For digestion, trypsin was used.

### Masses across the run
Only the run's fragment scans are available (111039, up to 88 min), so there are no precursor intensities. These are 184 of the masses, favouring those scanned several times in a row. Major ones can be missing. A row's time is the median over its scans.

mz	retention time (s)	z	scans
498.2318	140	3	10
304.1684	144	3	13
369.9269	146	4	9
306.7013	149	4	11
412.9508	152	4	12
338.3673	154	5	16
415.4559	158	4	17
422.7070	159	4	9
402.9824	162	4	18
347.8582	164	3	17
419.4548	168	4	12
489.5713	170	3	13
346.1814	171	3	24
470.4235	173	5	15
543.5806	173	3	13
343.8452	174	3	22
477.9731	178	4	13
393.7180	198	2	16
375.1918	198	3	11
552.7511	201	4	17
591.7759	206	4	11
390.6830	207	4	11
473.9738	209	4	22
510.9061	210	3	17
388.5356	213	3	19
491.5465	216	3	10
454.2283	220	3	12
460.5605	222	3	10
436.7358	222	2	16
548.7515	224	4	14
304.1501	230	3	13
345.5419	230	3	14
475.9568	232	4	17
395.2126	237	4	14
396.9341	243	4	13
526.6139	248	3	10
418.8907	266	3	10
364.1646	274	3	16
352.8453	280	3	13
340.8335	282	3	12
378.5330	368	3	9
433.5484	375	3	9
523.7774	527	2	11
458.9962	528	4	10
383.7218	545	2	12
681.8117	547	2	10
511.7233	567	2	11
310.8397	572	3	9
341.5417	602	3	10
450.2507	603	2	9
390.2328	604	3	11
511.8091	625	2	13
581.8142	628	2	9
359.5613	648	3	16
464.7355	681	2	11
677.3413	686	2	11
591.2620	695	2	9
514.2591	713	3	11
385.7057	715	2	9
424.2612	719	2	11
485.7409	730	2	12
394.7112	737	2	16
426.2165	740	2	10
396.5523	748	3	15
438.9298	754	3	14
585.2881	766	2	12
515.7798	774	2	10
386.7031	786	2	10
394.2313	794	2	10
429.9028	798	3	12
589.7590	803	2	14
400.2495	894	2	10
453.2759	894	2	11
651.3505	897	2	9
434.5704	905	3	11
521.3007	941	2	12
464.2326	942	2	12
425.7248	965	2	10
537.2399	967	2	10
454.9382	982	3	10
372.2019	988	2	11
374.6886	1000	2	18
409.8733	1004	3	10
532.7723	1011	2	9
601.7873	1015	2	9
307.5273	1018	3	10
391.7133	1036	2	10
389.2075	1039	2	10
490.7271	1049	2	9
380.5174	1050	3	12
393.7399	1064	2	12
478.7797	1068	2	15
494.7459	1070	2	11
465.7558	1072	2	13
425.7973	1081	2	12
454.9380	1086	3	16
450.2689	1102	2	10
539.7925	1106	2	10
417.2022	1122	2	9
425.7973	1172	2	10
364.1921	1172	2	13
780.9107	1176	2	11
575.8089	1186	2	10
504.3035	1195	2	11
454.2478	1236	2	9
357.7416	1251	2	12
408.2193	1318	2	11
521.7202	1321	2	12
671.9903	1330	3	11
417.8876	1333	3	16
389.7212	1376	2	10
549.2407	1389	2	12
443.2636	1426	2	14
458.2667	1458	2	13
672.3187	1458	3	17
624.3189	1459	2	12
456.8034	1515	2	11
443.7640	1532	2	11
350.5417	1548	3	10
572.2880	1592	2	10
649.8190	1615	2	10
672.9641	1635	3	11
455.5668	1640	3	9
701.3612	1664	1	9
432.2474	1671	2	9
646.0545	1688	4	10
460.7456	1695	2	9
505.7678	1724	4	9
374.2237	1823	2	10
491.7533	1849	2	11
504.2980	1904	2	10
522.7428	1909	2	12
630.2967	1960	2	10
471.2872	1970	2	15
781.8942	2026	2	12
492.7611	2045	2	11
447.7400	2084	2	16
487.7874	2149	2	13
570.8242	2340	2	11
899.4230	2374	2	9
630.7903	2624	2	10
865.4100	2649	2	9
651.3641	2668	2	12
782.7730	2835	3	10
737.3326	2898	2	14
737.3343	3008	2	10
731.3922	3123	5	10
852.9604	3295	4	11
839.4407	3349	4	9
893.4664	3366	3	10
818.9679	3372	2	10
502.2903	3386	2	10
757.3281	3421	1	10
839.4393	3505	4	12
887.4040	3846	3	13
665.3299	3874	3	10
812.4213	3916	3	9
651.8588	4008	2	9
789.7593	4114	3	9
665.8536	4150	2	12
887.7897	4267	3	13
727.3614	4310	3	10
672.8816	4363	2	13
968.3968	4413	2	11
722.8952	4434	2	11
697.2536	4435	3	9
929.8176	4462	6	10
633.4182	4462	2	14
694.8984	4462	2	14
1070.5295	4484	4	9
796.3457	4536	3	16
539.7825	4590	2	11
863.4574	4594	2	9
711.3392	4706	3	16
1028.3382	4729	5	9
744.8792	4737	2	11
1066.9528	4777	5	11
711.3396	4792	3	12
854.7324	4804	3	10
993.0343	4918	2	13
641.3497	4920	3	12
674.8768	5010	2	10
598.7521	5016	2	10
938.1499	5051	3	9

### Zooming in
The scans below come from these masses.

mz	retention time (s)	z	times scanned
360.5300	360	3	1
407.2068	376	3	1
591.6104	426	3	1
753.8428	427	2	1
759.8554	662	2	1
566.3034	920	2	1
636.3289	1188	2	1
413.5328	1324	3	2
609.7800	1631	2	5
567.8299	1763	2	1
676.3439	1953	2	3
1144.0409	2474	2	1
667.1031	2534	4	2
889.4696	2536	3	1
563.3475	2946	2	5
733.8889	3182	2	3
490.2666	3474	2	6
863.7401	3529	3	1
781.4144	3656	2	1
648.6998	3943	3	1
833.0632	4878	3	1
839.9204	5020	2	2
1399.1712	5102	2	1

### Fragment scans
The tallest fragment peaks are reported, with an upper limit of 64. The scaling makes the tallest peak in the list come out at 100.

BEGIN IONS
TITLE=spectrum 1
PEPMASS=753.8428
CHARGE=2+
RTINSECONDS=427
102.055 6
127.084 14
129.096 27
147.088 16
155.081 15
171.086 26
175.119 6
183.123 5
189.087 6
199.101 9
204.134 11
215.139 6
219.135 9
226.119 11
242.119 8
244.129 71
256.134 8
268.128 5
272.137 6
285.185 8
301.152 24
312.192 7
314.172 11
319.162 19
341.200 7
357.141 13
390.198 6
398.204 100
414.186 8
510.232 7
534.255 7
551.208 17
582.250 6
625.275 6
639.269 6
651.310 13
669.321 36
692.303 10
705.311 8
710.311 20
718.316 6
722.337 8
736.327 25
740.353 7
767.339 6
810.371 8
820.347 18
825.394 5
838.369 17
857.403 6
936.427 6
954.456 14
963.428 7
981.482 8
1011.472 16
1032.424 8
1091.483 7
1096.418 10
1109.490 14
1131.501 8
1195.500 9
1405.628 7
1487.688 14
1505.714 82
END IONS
Fragment ions: 102.055 imm. E, 175.119 y_1, 312.192 b_3, 669.321 b_6-H2O, 705.311 y_6, 820.347 y_7, 1032.424 y_9-CH4SO, 1096.418 y_9, 1195.500 y_10, 1405.628 y_12
Candidates:
- TPIVEM(+15.99)DGDEQTR (90%)

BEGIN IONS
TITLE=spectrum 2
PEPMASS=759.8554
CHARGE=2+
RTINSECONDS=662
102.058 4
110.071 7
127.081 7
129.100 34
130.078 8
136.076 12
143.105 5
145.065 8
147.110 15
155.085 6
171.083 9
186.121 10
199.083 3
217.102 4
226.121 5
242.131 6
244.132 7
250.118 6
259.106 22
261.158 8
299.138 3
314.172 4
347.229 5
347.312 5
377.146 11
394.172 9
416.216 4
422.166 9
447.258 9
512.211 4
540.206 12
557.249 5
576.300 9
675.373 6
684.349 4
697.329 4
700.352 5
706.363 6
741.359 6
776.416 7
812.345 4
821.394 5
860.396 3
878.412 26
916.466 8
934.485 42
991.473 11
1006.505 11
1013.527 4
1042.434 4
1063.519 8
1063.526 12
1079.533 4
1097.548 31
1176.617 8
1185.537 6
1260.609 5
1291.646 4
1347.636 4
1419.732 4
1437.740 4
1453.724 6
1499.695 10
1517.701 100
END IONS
Fragment ions: 136.076 imm. Y, 147.110 y_1, 244.132 y_2-NH3, 259.106 b_3, 261.158 y_2, 394.172 a_4, 422.166 b_4, 447.258 y_4, 576.300 y_5, 675.373 y_6, 776.416 y_7, 916.466 y_9-H2O, 934.485 y_9, 1079.533 y_10-H2O, 1097.548 y_10, 1260.609 y_11
Candidates:
- SGNYYGTTVESVNK (99%)

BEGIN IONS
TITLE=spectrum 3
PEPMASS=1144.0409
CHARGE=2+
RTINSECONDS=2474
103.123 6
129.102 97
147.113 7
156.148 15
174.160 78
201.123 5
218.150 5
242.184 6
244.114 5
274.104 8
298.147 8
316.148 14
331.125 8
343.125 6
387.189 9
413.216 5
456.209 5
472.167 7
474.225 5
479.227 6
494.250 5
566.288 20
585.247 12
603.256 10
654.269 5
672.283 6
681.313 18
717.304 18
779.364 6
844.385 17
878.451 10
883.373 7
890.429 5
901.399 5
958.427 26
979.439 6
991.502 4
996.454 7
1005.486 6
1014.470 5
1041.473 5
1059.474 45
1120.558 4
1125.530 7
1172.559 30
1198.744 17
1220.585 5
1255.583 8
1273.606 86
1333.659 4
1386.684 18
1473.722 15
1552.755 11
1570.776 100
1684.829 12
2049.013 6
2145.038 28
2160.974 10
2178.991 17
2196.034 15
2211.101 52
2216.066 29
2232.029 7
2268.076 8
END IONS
Fragment ions: 129.102 y_1-H2O, 147.113 y_1, 201.123 b_2, 218.150 y_2, 274.104 SDA internal, 316.148 b_3, 331.125 SEN internal, 387.189 b_4, 456.209 b_5-H2O, 474.225 b_5, 566.288 y_5, 585.247 b_6-H2O, 603.256 b_6, 681.313 y_6, 717.304 b_7, 844.385 y_7, 883.373 b_9-H2O, 901.399 b_9, 958.427 y_8, 996.454 b_10-H2O, 1014.470 b_10, 1041.473 y_9-H2O, 1059.474 y_9, 1172.559 y_10, 1255.583 y_11-H2O, 1273.606 y_11, 1386.684 y_12, 1473.722 y_13, 1552.755 y_14-H2O, 1570.776 y_14, 1684.829 y_15
Candidates:
- LSDASENPSITLTNYDSNFAK (99%)

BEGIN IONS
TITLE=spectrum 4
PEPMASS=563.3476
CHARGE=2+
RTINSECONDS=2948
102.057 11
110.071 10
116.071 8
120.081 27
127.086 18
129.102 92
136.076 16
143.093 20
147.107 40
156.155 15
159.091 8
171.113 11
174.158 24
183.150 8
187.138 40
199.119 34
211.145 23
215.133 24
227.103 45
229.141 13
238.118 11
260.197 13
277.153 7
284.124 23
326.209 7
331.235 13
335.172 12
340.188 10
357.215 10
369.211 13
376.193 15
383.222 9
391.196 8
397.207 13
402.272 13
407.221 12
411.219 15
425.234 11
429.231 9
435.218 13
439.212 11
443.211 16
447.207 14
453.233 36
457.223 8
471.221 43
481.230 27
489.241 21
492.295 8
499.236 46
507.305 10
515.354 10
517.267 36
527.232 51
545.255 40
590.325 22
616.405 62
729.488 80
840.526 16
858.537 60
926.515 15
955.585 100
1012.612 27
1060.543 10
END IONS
Fragment ions: 102.057 imm. E, 129.102 y_1-H2O, 171.113 b_2, 260.197 y_2, 284.124 GPE internal, 331.235 y_3, 340.188 PEI internal, 357.215 TLAA internal, 369.211 a_4, 397.207 b_4, 402.272 y_4, 515.354 y_5, 616.405 y_6, 729.488 y_7, 840.526 y_8-H2O, 858.537 y_8, 955.585 y_9, 1012.612 y_10
Candidates:
- LGPEITLAALK (99%)

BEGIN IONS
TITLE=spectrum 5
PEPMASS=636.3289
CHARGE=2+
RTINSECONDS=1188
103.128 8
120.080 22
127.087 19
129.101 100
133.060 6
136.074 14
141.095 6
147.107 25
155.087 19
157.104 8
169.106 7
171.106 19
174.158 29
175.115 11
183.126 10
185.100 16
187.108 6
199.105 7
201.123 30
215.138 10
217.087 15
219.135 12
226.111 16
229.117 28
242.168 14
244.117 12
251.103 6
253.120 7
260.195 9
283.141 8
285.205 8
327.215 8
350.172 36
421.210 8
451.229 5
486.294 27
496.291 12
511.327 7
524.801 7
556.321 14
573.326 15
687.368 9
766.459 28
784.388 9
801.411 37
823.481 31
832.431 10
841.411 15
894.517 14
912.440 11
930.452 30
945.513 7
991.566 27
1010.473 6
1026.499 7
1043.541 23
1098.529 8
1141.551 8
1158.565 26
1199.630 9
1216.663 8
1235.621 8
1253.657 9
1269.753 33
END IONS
Fragment ions: 129.101 y_1-H2O, 201.123 a_2, 229.117 b_2, 260.195 y_2, 486.294 y_4, 573.326 y_5, 687.368 y_6, 784.388 y_7-NH3, 801.411 y_7, 912.440 y_8-H2O, 930.452 y_8, 1043.541 y_9, 1158.565 y_10
Candidates:
- IDLENNSPELK (99%)

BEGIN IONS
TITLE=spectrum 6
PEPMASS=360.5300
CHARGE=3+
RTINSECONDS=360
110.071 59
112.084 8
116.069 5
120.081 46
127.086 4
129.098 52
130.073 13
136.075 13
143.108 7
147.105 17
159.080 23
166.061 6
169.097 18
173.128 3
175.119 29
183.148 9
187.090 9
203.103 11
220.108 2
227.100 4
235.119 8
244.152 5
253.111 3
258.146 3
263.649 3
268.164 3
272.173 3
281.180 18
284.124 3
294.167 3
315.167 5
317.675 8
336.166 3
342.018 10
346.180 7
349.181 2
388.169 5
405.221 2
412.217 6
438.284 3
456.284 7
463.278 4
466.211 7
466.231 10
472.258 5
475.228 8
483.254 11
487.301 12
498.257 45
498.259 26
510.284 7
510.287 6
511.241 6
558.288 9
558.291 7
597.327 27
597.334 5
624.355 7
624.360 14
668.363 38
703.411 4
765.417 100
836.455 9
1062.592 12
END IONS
Fragment ions: 110.071 imm. H, 169.097 AP internal, 175.119 y_1, 227.100 b_2-NH3, 268.164 PAV internal, 284.124 DAP internal, 315.167 b_3, 405.221 PAVH internal, 412.217 b_4, 466.231 b_5-NH3, 483.254 b_5, 498.257 y_3, 597.327 y_4, 668.363 y_5, 765.417 y_6, 836.455 y_7
Candidates:
- KDAPAVHWR (99%)

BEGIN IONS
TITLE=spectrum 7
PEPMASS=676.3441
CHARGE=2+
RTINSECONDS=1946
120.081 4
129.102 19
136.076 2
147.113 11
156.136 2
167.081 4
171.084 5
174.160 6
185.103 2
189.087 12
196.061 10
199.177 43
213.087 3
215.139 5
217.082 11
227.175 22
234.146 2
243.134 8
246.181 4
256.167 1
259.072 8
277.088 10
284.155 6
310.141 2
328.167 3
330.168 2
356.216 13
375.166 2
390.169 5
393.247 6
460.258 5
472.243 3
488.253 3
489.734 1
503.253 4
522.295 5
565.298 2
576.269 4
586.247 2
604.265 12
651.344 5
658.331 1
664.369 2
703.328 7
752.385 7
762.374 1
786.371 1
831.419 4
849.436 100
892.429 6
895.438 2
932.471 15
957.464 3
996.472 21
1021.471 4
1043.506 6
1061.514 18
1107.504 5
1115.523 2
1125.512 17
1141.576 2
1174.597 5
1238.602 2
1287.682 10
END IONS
Fragment ions: 120.081 imm. F, 129.102 y_1-H2O, 147.113 y_1, 199.177 a_2, 215.139 LE-CO internal, 227.175 b_2, 243.134 LE internal, 246.181 y_2, 277.088 EM(+15.99) internal, 356.216 b_3, 390.169 LEM(+15.99) internal, 393.247 y_3, 489.734 y_8-H2O++, 503.253 b_4, 522.295 y_4, 604.265 PTEEF internal, 651.344 y_5, 703.328 PTEEFV internal, 752.385 y_6, 831.419 y_7-H2O, 849.436 y_7, 895.438 b_8-CH4SO, 932.471 y_8-CH4SO, 996.472 y_8, 1061.514 y_9-CH4SO, 1107.504 y_9-H2O, 1125.512 y_9, 1141.576 b_10-CH4SO, 1174.597 y_10-CH4SO, 1238.602 y_10
Candidates:
- LLEM(+15.99)PTEEFVK (99%)

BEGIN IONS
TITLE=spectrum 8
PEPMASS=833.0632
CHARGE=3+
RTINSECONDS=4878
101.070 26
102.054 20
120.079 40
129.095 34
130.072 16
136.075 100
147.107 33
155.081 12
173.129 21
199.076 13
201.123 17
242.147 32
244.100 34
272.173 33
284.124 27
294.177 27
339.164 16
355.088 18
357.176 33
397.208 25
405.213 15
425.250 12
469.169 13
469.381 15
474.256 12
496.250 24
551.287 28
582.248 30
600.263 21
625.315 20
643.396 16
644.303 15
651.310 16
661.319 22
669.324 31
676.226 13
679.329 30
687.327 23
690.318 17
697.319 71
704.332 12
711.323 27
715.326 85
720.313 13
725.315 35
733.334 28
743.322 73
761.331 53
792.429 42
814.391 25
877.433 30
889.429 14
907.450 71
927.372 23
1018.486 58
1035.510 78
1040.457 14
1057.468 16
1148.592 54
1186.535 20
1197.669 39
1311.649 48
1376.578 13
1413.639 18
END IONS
Fragment ions: 101.070 imm. Q, 102.054 a_1, 120.079 imm. F, 136.075 imm. Y, 173.129 SL-CO internal, 201.123 SL internal, 294.177 y_2, 339.164 ENI-H2O internal, 357.176 ENI internal, 405.213 y_3-H2O, 469.169 b_4-H2O, 551.287 y_4, 582.248 b_5-H2O, 600.263 b_5, 661.319 y_5-H2O, 679.329 y_5, 792.429 y_6, 889.429 y_7-H2O, 907.450 y_7, 927.372 b_8-H2O, 1018.486 y_8-NH3, 1035.510 y_8, 1040.457 b_9-H2O, 1148.592 y_9, 1186.535 b_10, 1311.649 y_10
Candidates:
- ENENIEESLQYLQDLQQEFK (90%)

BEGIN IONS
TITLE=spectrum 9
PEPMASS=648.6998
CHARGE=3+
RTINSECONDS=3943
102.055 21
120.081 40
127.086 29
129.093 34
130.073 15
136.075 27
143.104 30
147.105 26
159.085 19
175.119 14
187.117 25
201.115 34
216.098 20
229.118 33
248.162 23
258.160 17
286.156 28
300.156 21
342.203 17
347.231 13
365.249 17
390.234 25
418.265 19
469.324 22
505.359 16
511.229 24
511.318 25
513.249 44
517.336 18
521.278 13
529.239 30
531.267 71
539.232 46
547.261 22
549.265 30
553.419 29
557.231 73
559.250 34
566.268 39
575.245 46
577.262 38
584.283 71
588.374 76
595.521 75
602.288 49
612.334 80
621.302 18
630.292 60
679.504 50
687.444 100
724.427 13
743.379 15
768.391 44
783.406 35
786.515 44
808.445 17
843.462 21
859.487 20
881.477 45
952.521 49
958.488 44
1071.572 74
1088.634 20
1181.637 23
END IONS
Fragment ions: 102.055 imm. E, 248.162 y_2, 258.160 a_2, 286.156 b_2, 347.231 y_3, 418.265 y_4, 588.374 y_6, 687.444 y_7, 743.379 b_7, 786.515 y_8, 1088.634 y_11
Candidates:
- VWTLGEGLSSQVVGLAVTK (99%)

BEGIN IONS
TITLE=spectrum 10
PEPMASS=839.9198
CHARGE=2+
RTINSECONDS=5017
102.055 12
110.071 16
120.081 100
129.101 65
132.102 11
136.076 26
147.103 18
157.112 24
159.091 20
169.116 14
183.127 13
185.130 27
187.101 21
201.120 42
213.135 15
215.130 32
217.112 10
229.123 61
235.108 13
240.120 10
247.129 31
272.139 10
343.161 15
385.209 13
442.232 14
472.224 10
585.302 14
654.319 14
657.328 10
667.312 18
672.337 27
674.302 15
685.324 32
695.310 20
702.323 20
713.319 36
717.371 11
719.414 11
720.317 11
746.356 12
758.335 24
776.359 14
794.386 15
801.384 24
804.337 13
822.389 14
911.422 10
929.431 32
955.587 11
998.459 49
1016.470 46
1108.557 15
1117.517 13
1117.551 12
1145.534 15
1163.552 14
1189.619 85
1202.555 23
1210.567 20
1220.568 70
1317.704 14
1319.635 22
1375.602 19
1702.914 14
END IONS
Fragment ions: 102.055 imm. E, 120.081 imm. F, 132.102 y_1, 136.076 imm. Y, 229.123 y_2-H2O, 247.129 y_2, 385.209 GVLD internal, 585.302 PGPYGI internal, 654.319 b_7-H2O, 672.337 b_7, 801.384 b_8, 911.422 b_9-H2O, 929.431 b_9, 998.459 b_10-H2O, 1016.470 b_10, 1145.534 b_11-H2O, 1163.552 b_11, 1202.555 b_12-H2O, 1220.568 b_12, 1319.635 b_13
Candidates:
- SPGPYGIEQSFGVLDI (99%)

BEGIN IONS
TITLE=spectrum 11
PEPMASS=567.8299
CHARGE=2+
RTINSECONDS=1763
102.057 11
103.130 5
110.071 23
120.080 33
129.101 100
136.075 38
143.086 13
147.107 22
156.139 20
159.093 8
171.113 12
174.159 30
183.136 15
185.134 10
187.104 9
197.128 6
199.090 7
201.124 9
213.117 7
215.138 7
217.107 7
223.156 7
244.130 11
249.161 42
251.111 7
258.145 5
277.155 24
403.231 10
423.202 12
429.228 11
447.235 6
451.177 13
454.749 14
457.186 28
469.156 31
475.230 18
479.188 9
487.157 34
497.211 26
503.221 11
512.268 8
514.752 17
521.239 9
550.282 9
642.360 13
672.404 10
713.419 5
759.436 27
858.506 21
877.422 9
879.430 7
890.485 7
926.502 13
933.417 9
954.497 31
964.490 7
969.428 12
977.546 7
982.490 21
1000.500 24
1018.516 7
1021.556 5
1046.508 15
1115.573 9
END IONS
Fragment ions: 129.101 y_1-H2O, 136.075 imm. Y, 249.161 a_2, 277.155 b_2, 403.231 y_4, 672.404 y_7, 759.436 y_8, 858.506 y_9
Candidates:
- LYVSGLVAQGK (99%)

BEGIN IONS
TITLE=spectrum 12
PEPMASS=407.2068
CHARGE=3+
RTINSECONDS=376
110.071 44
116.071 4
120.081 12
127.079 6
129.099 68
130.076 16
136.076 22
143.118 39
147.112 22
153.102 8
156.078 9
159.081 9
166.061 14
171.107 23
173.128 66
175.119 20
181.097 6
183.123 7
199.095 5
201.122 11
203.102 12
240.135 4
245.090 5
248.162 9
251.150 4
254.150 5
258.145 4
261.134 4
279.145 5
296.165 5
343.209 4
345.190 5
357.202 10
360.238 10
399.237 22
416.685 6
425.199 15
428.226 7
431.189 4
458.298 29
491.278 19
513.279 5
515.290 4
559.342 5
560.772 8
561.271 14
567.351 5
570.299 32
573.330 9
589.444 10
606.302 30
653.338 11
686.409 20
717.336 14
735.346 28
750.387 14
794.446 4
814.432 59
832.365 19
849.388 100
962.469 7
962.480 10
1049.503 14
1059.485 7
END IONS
Fragment ions: 143.118 a_2, 153.102 b_2-H2O, 175.119 y_1, 240.135 b_3-H2O, 258.145 b_3, 343.209 y_3-NH3, 360.238 y_3, 416.685 y_7-NH3++, 425.199 y_7++, 491.278 y_4, 560.772 y_10++, 606.302 y_5, 717.336 y_6-H2O, 735.346 y_6, 832.365 y_7-NH3, 849.388 y_7, 962.469 y_8, 1049.503 y_9
Candidates:
- VASINEDMGKR (99%)

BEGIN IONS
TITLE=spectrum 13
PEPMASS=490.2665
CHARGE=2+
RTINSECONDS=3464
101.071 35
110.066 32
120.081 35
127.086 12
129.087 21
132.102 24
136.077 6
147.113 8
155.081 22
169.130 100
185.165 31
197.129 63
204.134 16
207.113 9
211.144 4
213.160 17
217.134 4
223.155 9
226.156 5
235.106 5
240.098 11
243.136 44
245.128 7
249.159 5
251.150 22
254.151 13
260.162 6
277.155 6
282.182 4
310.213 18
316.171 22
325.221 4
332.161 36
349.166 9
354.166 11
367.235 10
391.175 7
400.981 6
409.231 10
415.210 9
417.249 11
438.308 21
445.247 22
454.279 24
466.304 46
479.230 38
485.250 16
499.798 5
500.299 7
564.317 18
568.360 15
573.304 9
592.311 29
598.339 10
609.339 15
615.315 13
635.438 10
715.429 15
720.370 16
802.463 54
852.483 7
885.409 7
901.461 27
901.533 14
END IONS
Fragment ions: 101.071 imm. Q, 120.081 imm. F, 132.102 y_1, 136.077 imm. Y, 217.134 a_2, 243.136 y_2-NH3, 245.128 b_2, 260.162 y_2, 479.230 b_4, 564.317 a_5, 592.311 b_5, 720.370 b_6
Candidates:
- FPAYLQQL (99%)

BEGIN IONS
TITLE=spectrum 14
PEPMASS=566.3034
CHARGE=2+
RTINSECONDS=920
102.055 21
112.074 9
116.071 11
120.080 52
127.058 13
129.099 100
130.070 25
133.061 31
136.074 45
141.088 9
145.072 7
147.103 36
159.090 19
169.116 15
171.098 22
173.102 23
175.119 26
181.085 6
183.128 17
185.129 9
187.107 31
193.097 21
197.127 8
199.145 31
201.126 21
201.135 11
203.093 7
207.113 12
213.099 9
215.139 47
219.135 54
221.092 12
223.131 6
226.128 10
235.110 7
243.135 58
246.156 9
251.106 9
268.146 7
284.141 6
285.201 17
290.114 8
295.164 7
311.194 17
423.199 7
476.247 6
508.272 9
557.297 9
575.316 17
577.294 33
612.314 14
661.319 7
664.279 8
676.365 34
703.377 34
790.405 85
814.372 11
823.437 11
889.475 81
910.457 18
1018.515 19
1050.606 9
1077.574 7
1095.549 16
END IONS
Fragment ions: 102.055 imm. E, 175.119 y_1, 215.139 a_2, 243.135 b_2, 246.156 y_2, 557.297 b_6, 575.316 y_5, 703.377 y_7, 790.405 y_8, 889.475 y_9, 1018.515 y_10
Candidates:
- IEVSGASIEAR (99%)
Likely co-fragmented peptide: GYSFVTTAER/2 at m/z 565.78, with 221.092 b_2, 476.247 y_4, 577.294 y_5, 676.365 y_6, 823.437 y_7, 910.457 y_8

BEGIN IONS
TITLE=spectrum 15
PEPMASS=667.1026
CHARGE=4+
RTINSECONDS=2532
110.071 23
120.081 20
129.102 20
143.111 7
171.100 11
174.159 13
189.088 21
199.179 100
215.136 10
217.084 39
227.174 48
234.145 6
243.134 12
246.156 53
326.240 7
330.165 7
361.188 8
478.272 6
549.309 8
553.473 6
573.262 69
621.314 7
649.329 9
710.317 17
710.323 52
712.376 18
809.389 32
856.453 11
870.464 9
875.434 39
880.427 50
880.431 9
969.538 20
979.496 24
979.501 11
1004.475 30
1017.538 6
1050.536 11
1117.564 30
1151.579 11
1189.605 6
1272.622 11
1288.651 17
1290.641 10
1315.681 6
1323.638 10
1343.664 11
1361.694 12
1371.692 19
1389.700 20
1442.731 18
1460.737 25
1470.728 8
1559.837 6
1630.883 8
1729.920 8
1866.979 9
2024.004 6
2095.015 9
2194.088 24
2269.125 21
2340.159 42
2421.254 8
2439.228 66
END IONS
Fragment ions: 110.071 imm. H, 120.081 imm. F, 189.088 DT-CO internal, 199.179 a_2, 217.084 DT internal, 227.174 b_2, 246.156 y_2, 326.240 b_3, 573.262 y_5, 710.323 y_6, 809.389 y_7, 880.427 y_8, 969.538 b_19-H2O++, 979.496 y_9, 1050.536 y_10, 1151.579 y_11, 1323.638 y_13, 2269.125 y_21, 2340.159 y_22, 2439.228 y_23
Candidates:
- LIVATTRPETIFGDTAVAVHPDDAR (99%)

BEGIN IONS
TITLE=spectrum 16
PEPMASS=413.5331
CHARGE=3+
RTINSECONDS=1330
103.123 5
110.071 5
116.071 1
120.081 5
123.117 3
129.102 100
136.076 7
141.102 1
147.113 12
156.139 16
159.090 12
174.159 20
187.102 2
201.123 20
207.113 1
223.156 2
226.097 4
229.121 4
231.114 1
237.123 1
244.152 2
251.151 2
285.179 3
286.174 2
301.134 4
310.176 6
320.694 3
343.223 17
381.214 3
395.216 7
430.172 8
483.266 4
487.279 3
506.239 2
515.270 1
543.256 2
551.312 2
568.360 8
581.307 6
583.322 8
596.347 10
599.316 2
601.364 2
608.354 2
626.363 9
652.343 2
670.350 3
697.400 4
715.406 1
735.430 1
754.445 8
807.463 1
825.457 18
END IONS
Fragment ions: 110.071 imm. H, 129.102 y_1-H2O, 136.076 imm. Y, 147.113 y_1, 159.090 imm. W, 310.176 y_2, 381.214 y_3, 430.172 b_3, 543.256 b_4
Candidates:
- YHEIWEAYK (99%)

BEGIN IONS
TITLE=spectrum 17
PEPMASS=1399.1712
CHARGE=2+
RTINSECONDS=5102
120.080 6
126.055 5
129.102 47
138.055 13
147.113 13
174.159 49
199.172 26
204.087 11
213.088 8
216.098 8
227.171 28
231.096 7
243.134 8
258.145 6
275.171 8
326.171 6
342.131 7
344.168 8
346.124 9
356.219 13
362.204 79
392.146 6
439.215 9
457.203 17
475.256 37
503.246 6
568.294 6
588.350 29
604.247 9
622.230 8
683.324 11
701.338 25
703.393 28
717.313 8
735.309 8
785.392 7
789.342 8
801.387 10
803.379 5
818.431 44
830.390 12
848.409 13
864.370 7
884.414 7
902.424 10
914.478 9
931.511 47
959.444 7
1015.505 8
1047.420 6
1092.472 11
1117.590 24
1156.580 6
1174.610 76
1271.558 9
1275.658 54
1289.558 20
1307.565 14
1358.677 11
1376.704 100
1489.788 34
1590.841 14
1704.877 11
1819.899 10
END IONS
Fragment ions: 120.080 imm. F, 129.102 y_1-H2O, 147.113 y_1, 213.088 ET-H2O internal, 216.098 NT internal, 227.171 b_2, 231.096 ET internal, 243.134 LE internal, 258.145 y_2-NH3, 275.171 y_2, 346.124 TED internal, 356.219 b_3, 362.204 y_3, 392.146 EDF internal, 568.294 b_5-H2O, 683.324 b_6-H2O, 701.338 b_6, 703.393 y_6, 818.431 y_7, 830.390 b_7-H2O, 848.409 b_7, 914.478 y_8-NH3, 931.511 y_8, 959.444 b_8-H2O, 1092.472 b_9, 1117.590 y_9, 1174.610 y_10, 1275.658 y_11, 1289.558 b_11-H2O, 1307.565 b_11, 1358.677 y_12-H2O, 1376.704 y_12, 1489.788 y_13, 1590.841 y_14, 1704.877 y_15, 1819.899 y_16
Candidates:
- LLETEDFEDNTITTGWLDDLISQK via the M+1 peak (99%)

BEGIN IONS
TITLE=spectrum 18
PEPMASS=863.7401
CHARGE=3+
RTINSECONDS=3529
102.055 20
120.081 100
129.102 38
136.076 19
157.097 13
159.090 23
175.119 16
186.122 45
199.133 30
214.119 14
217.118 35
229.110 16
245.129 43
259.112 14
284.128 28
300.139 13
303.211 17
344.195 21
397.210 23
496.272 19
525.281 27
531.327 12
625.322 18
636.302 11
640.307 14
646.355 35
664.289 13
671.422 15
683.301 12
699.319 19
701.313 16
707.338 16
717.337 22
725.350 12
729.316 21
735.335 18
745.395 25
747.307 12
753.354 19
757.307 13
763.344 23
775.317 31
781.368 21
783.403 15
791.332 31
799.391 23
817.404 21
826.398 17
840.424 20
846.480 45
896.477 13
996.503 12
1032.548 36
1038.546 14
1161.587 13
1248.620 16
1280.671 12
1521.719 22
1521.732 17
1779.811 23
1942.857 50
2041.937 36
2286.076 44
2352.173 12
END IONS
Fragment ions: 102.055 imm. E, 120.081 imm. F, 129.102 a_2, 136.076 imm. Y, 157.097 b_2, 159.090 imm. W, 175.119 y_1, 303.211 y_2, 344.195 VFP internal, 531.327 y_4, 636.302 PFVYE internal, 646.355 y_5, 846.480 y_7, 1032.548 y_8, 1161.587 y_9, 1248.620 y_10, 1521.719 y_13, 1779.811 y_15, 1942.857 y_16, 2041.937 y_17, 2286.076 y_19
Candidates:
- GVFPFVYEEGTDSEWTVDVEKR (99%)

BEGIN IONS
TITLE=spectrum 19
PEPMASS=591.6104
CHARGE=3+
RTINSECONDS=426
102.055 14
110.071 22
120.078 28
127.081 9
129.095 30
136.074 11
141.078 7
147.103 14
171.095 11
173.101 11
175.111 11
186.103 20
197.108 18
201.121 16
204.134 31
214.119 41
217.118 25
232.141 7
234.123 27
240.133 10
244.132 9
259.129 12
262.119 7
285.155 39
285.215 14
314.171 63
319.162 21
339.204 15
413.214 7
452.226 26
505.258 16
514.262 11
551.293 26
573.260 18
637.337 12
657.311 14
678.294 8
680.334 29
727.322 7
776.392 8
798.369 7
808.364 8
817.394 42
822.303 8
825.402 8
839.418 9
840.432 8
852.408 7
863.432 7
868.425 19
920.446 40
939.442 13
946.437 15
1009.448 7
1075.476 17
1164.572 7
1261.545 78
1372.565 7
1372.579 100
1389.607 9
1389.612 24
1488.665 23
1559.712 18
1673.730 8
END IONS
Fragment ions: 102.055 imm. E, 110.071 imm. H, 136.074 imm. Y, 214.119 b_2, 232.141 y_2, 285.155 b_3, 452.226 y_4, 551.293 y_5, 680.334 y_6, 817.394 y_7, 946.437 y_8, 1075.476 y_9, 1261.545 y_11, 1372.579 y_12-NH3, 1389.607 y_12, 1488.665 y_13, 1559.712 y_14, 1673.730 y_15
Candidates:
- VNAVQGEEEHEVGYGR (99%)
Likely co-fragmented peptide: NFGSYVTHEK/2 at m/z 591.28, with 262.119 b_2, 413.214 y_3, 514.262 y_4, 776.392 y_6, 920.446 y_8

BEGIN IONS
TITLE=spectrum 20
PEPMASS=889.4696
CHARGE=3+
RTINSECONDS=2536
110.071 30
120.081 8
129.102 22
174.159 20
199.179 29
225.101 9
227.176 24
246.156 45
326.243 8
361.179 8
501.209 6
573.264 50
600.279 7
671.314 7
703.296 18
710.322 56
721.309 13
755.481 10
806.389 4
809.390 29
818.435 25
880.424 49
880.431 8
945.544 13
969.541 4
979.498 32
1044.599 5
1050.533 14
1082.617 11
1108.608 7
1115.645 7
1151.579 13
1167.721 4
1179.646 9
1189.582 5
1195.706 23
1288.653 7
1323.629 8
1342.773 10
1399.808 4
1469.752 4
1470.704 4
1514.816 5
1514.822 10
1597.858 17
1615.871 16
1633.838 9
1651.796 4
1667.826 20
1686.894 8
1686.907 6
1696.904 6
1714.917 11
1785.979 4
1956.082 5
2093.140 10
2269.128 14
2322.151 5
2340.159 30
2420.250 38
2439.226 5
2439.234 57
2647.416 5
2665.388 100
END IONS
Fragment ions: 110.071 imm. H, 120.081 imm. F, 199.179 a_2, 227.176 b_2, 246.156 y_2, 326.243 b_3, 361.179 y_3, 573.264 y_5, 710.322 y_6, 755.481 b_7, 809.390 y_7, 880.424 y_8, 969.541 b_19-H2O++, 979.498 y_9, 1050.533 y_10, 1082.617 b_10, 1151.579 y_11, 1195.706 b_11, 1323.629 y_13, 1342.773 b_12, 1399.808 b_13, 1470.704 y_14, 1514.822 b_14, 1597.858 b_15-H2O, 1615.871 b_15, 1686.907 b_16, 1785.979 b_17, 1956.082 b_19, 2093.140 b_20, 2269.128 y_21, 2322.151 y_22-H2O, 2340.159 y_22, 2420.250 b_23, 2439.226 y_23, 2665.388 precursor
Candidates:
- LIVATTRPETIFGDTAVAVHPDDAR via the M+1 peak (99%)

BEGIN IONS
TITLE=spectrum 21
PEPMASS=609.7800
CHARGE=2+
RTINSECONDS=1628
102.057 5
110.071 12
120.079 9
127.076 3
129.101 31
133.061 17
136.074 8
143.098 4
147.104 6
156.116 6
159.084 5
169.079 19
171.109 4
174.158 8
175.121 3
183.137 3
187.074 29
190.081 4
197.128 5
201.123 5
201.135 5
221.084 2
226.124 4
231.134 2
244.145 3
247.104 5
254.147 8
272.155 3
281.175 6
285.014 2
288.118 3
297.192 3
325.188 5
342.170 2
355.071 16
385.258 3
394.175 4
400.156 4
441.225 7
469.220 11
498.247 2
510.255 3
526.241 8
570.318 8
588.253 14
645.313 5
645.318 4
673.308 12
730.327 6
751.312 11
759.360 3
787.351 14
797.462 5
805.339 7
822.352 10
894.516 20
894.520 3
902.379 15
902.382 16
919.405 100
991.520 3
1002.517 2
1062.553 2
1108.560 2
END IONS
Fragment ions: 102.057 a_1, 110.071 imm. H, 120.079 imm. F, 133.061 y_1, 136.074 imm. Y, 187.074 b_2, 190.081 y_2, 247.104 y_3, 394.175 y_4, 469.220 PAYH internal, 526.241 PAYHG internal, 588.253 y_6, 673.308 PAYHGF internal, 751.312 y_7, 805.339 y_8-NH3, 822.352 y_8, 902.379 y_9-NH3, 919.405 y_9
Candidates:
- EGIPAYHGFGGN (99%)

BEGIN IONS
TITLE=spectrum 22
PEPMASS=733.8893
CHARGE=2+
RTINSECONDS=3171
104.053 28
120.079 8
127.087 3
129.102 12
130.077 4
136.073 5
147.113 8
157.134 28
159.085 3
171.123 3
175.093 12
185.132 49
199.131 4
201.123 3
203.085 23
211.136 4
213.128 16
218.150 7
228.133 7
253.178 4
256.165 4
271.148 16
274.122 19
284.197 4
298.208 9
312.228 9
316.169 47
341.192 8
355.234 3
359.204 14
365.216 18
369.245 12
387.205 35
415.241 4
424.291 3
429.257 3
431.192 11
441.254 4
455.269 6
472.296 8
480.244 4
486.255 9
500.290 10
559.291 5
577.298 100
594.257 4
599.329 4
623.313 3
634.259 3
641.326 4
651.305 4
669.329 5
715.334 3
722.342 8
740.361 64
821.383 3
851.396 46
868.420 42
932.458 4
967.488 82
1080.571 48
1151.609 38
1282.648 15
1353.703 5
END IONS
Fragment ions: 104.053 imm. M, 120.079 imm. F, 129.102 y_1-H2O, 136.073 imm. Y, 147.113 y_1, 157.134 a_2, 201.123 y_2-NH3, 203.085 AM internal, 218.150 y_2, 228.133 VQ internal, 274.122 AMA internal, 284.197 ALV internal, 316.169 b_3, 365.216 y_3, 387.205 b_4, 415.241 MALV internal, 431.192 PDFA internal, 472.296 a_5, 480.244 y_4, 500.290 b_5, 559.291 y_5-H2O, 577.298 y_5, 740.361 y_6, 851.396 y_7-NH3, 868.420 y_7, 967.488 y_8, 1080.571 y_9, 1151.609 y_10, 1282.648 y_11
Candidates:
- LAMALVQYPDFAK (99%)

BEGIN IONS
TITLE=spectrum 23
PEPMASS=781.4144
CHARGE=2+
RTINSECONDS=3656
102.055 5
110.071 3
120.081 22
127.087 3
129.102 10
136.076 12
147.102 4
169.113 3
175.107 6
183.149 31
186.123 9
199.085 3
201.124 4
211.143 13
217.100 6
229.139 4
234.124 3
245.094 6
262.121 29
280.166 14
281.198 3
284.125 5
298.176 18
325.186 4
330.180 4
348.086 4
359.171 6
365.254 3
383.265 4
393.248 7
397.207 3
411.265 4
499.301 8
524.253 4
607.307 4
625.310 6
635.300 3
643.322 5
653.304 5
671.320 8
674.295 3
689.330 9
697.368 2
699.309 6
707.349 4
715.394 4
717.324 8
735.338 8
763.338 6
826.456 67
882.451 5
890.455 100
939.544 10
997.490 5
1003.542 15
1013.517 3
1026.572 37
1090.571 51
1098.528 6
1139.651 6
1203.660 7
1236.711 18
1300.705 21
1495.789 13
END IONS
Fragment ions: 120.081 imm. F, 234.124 a_2, 245.094 b_2-NH3, 262.121 b_2, 280.166 PIS-H2O internal, 298.176 PIS internal, 325.186 NPI internal, 359.171 b_3, 397.207 y_7++, 411.265 PISL internal, 499.301 y_5, 826.456 y_8-CH4SO, 890.455 y_8, 939.544 y_9-CH4SO, 1003.542 y_9, 1026.572 y_10-CH4SO, 1090.571 y_10, 1203.660 y_11, 1236.711 y_12-CH4SO, 1300.705 y_12
Candidates:
- FNPISLPM(+15.99)FPGGIR (99%)

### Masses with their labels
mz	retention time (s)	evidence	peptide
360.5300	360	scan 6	KDAPAVHWR
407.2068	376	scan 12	VASINEDMGKR
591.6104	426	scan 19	VNAVQGEEEHEVGYGR
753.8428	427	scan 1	TPIVEM(+15.99)DGDEQTR
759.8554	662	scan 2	SGNYYGTTVESVNK
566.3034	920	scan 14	IEVSGASIEAR
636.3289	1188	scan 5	IDLENNSPELK
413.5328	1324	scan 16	YHEIWEAYK
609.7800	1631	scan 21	EGIPAYHGFGGN
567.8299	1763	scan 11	LYVSGLVAQGK
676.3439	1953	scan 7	LLEM(+15.99)PTEEFVK
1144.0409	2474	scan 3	LSDASENPSITLTNYDSNFAK
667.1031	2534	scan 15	LIVATTRPETIFGDTAVAVHPDDAR
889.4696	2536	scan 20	LIVATTRPETIFGDTAVAVHPDDAR via the M+1 peak
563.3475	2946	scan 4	LGPEITLAALK
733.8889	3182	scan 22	LAMALVQYPDFAK
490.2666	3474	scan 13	FPAYLQQL
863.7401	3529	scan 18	GVFPFVYEEGTDSEWTVDVEKR
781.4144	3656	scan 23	FNPISLPM(+15.99)FPGGIR
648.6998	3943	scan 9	VWTLGEGLSSQVVGLAVTK
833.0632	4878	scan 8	ENENIEESLQYLQDLQQEFK
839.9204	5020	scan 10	SPGPYGIEQSFGVLDI
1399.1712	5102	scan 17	LLETEDFEDNTITTGWLDDLISQK via the M+1 peak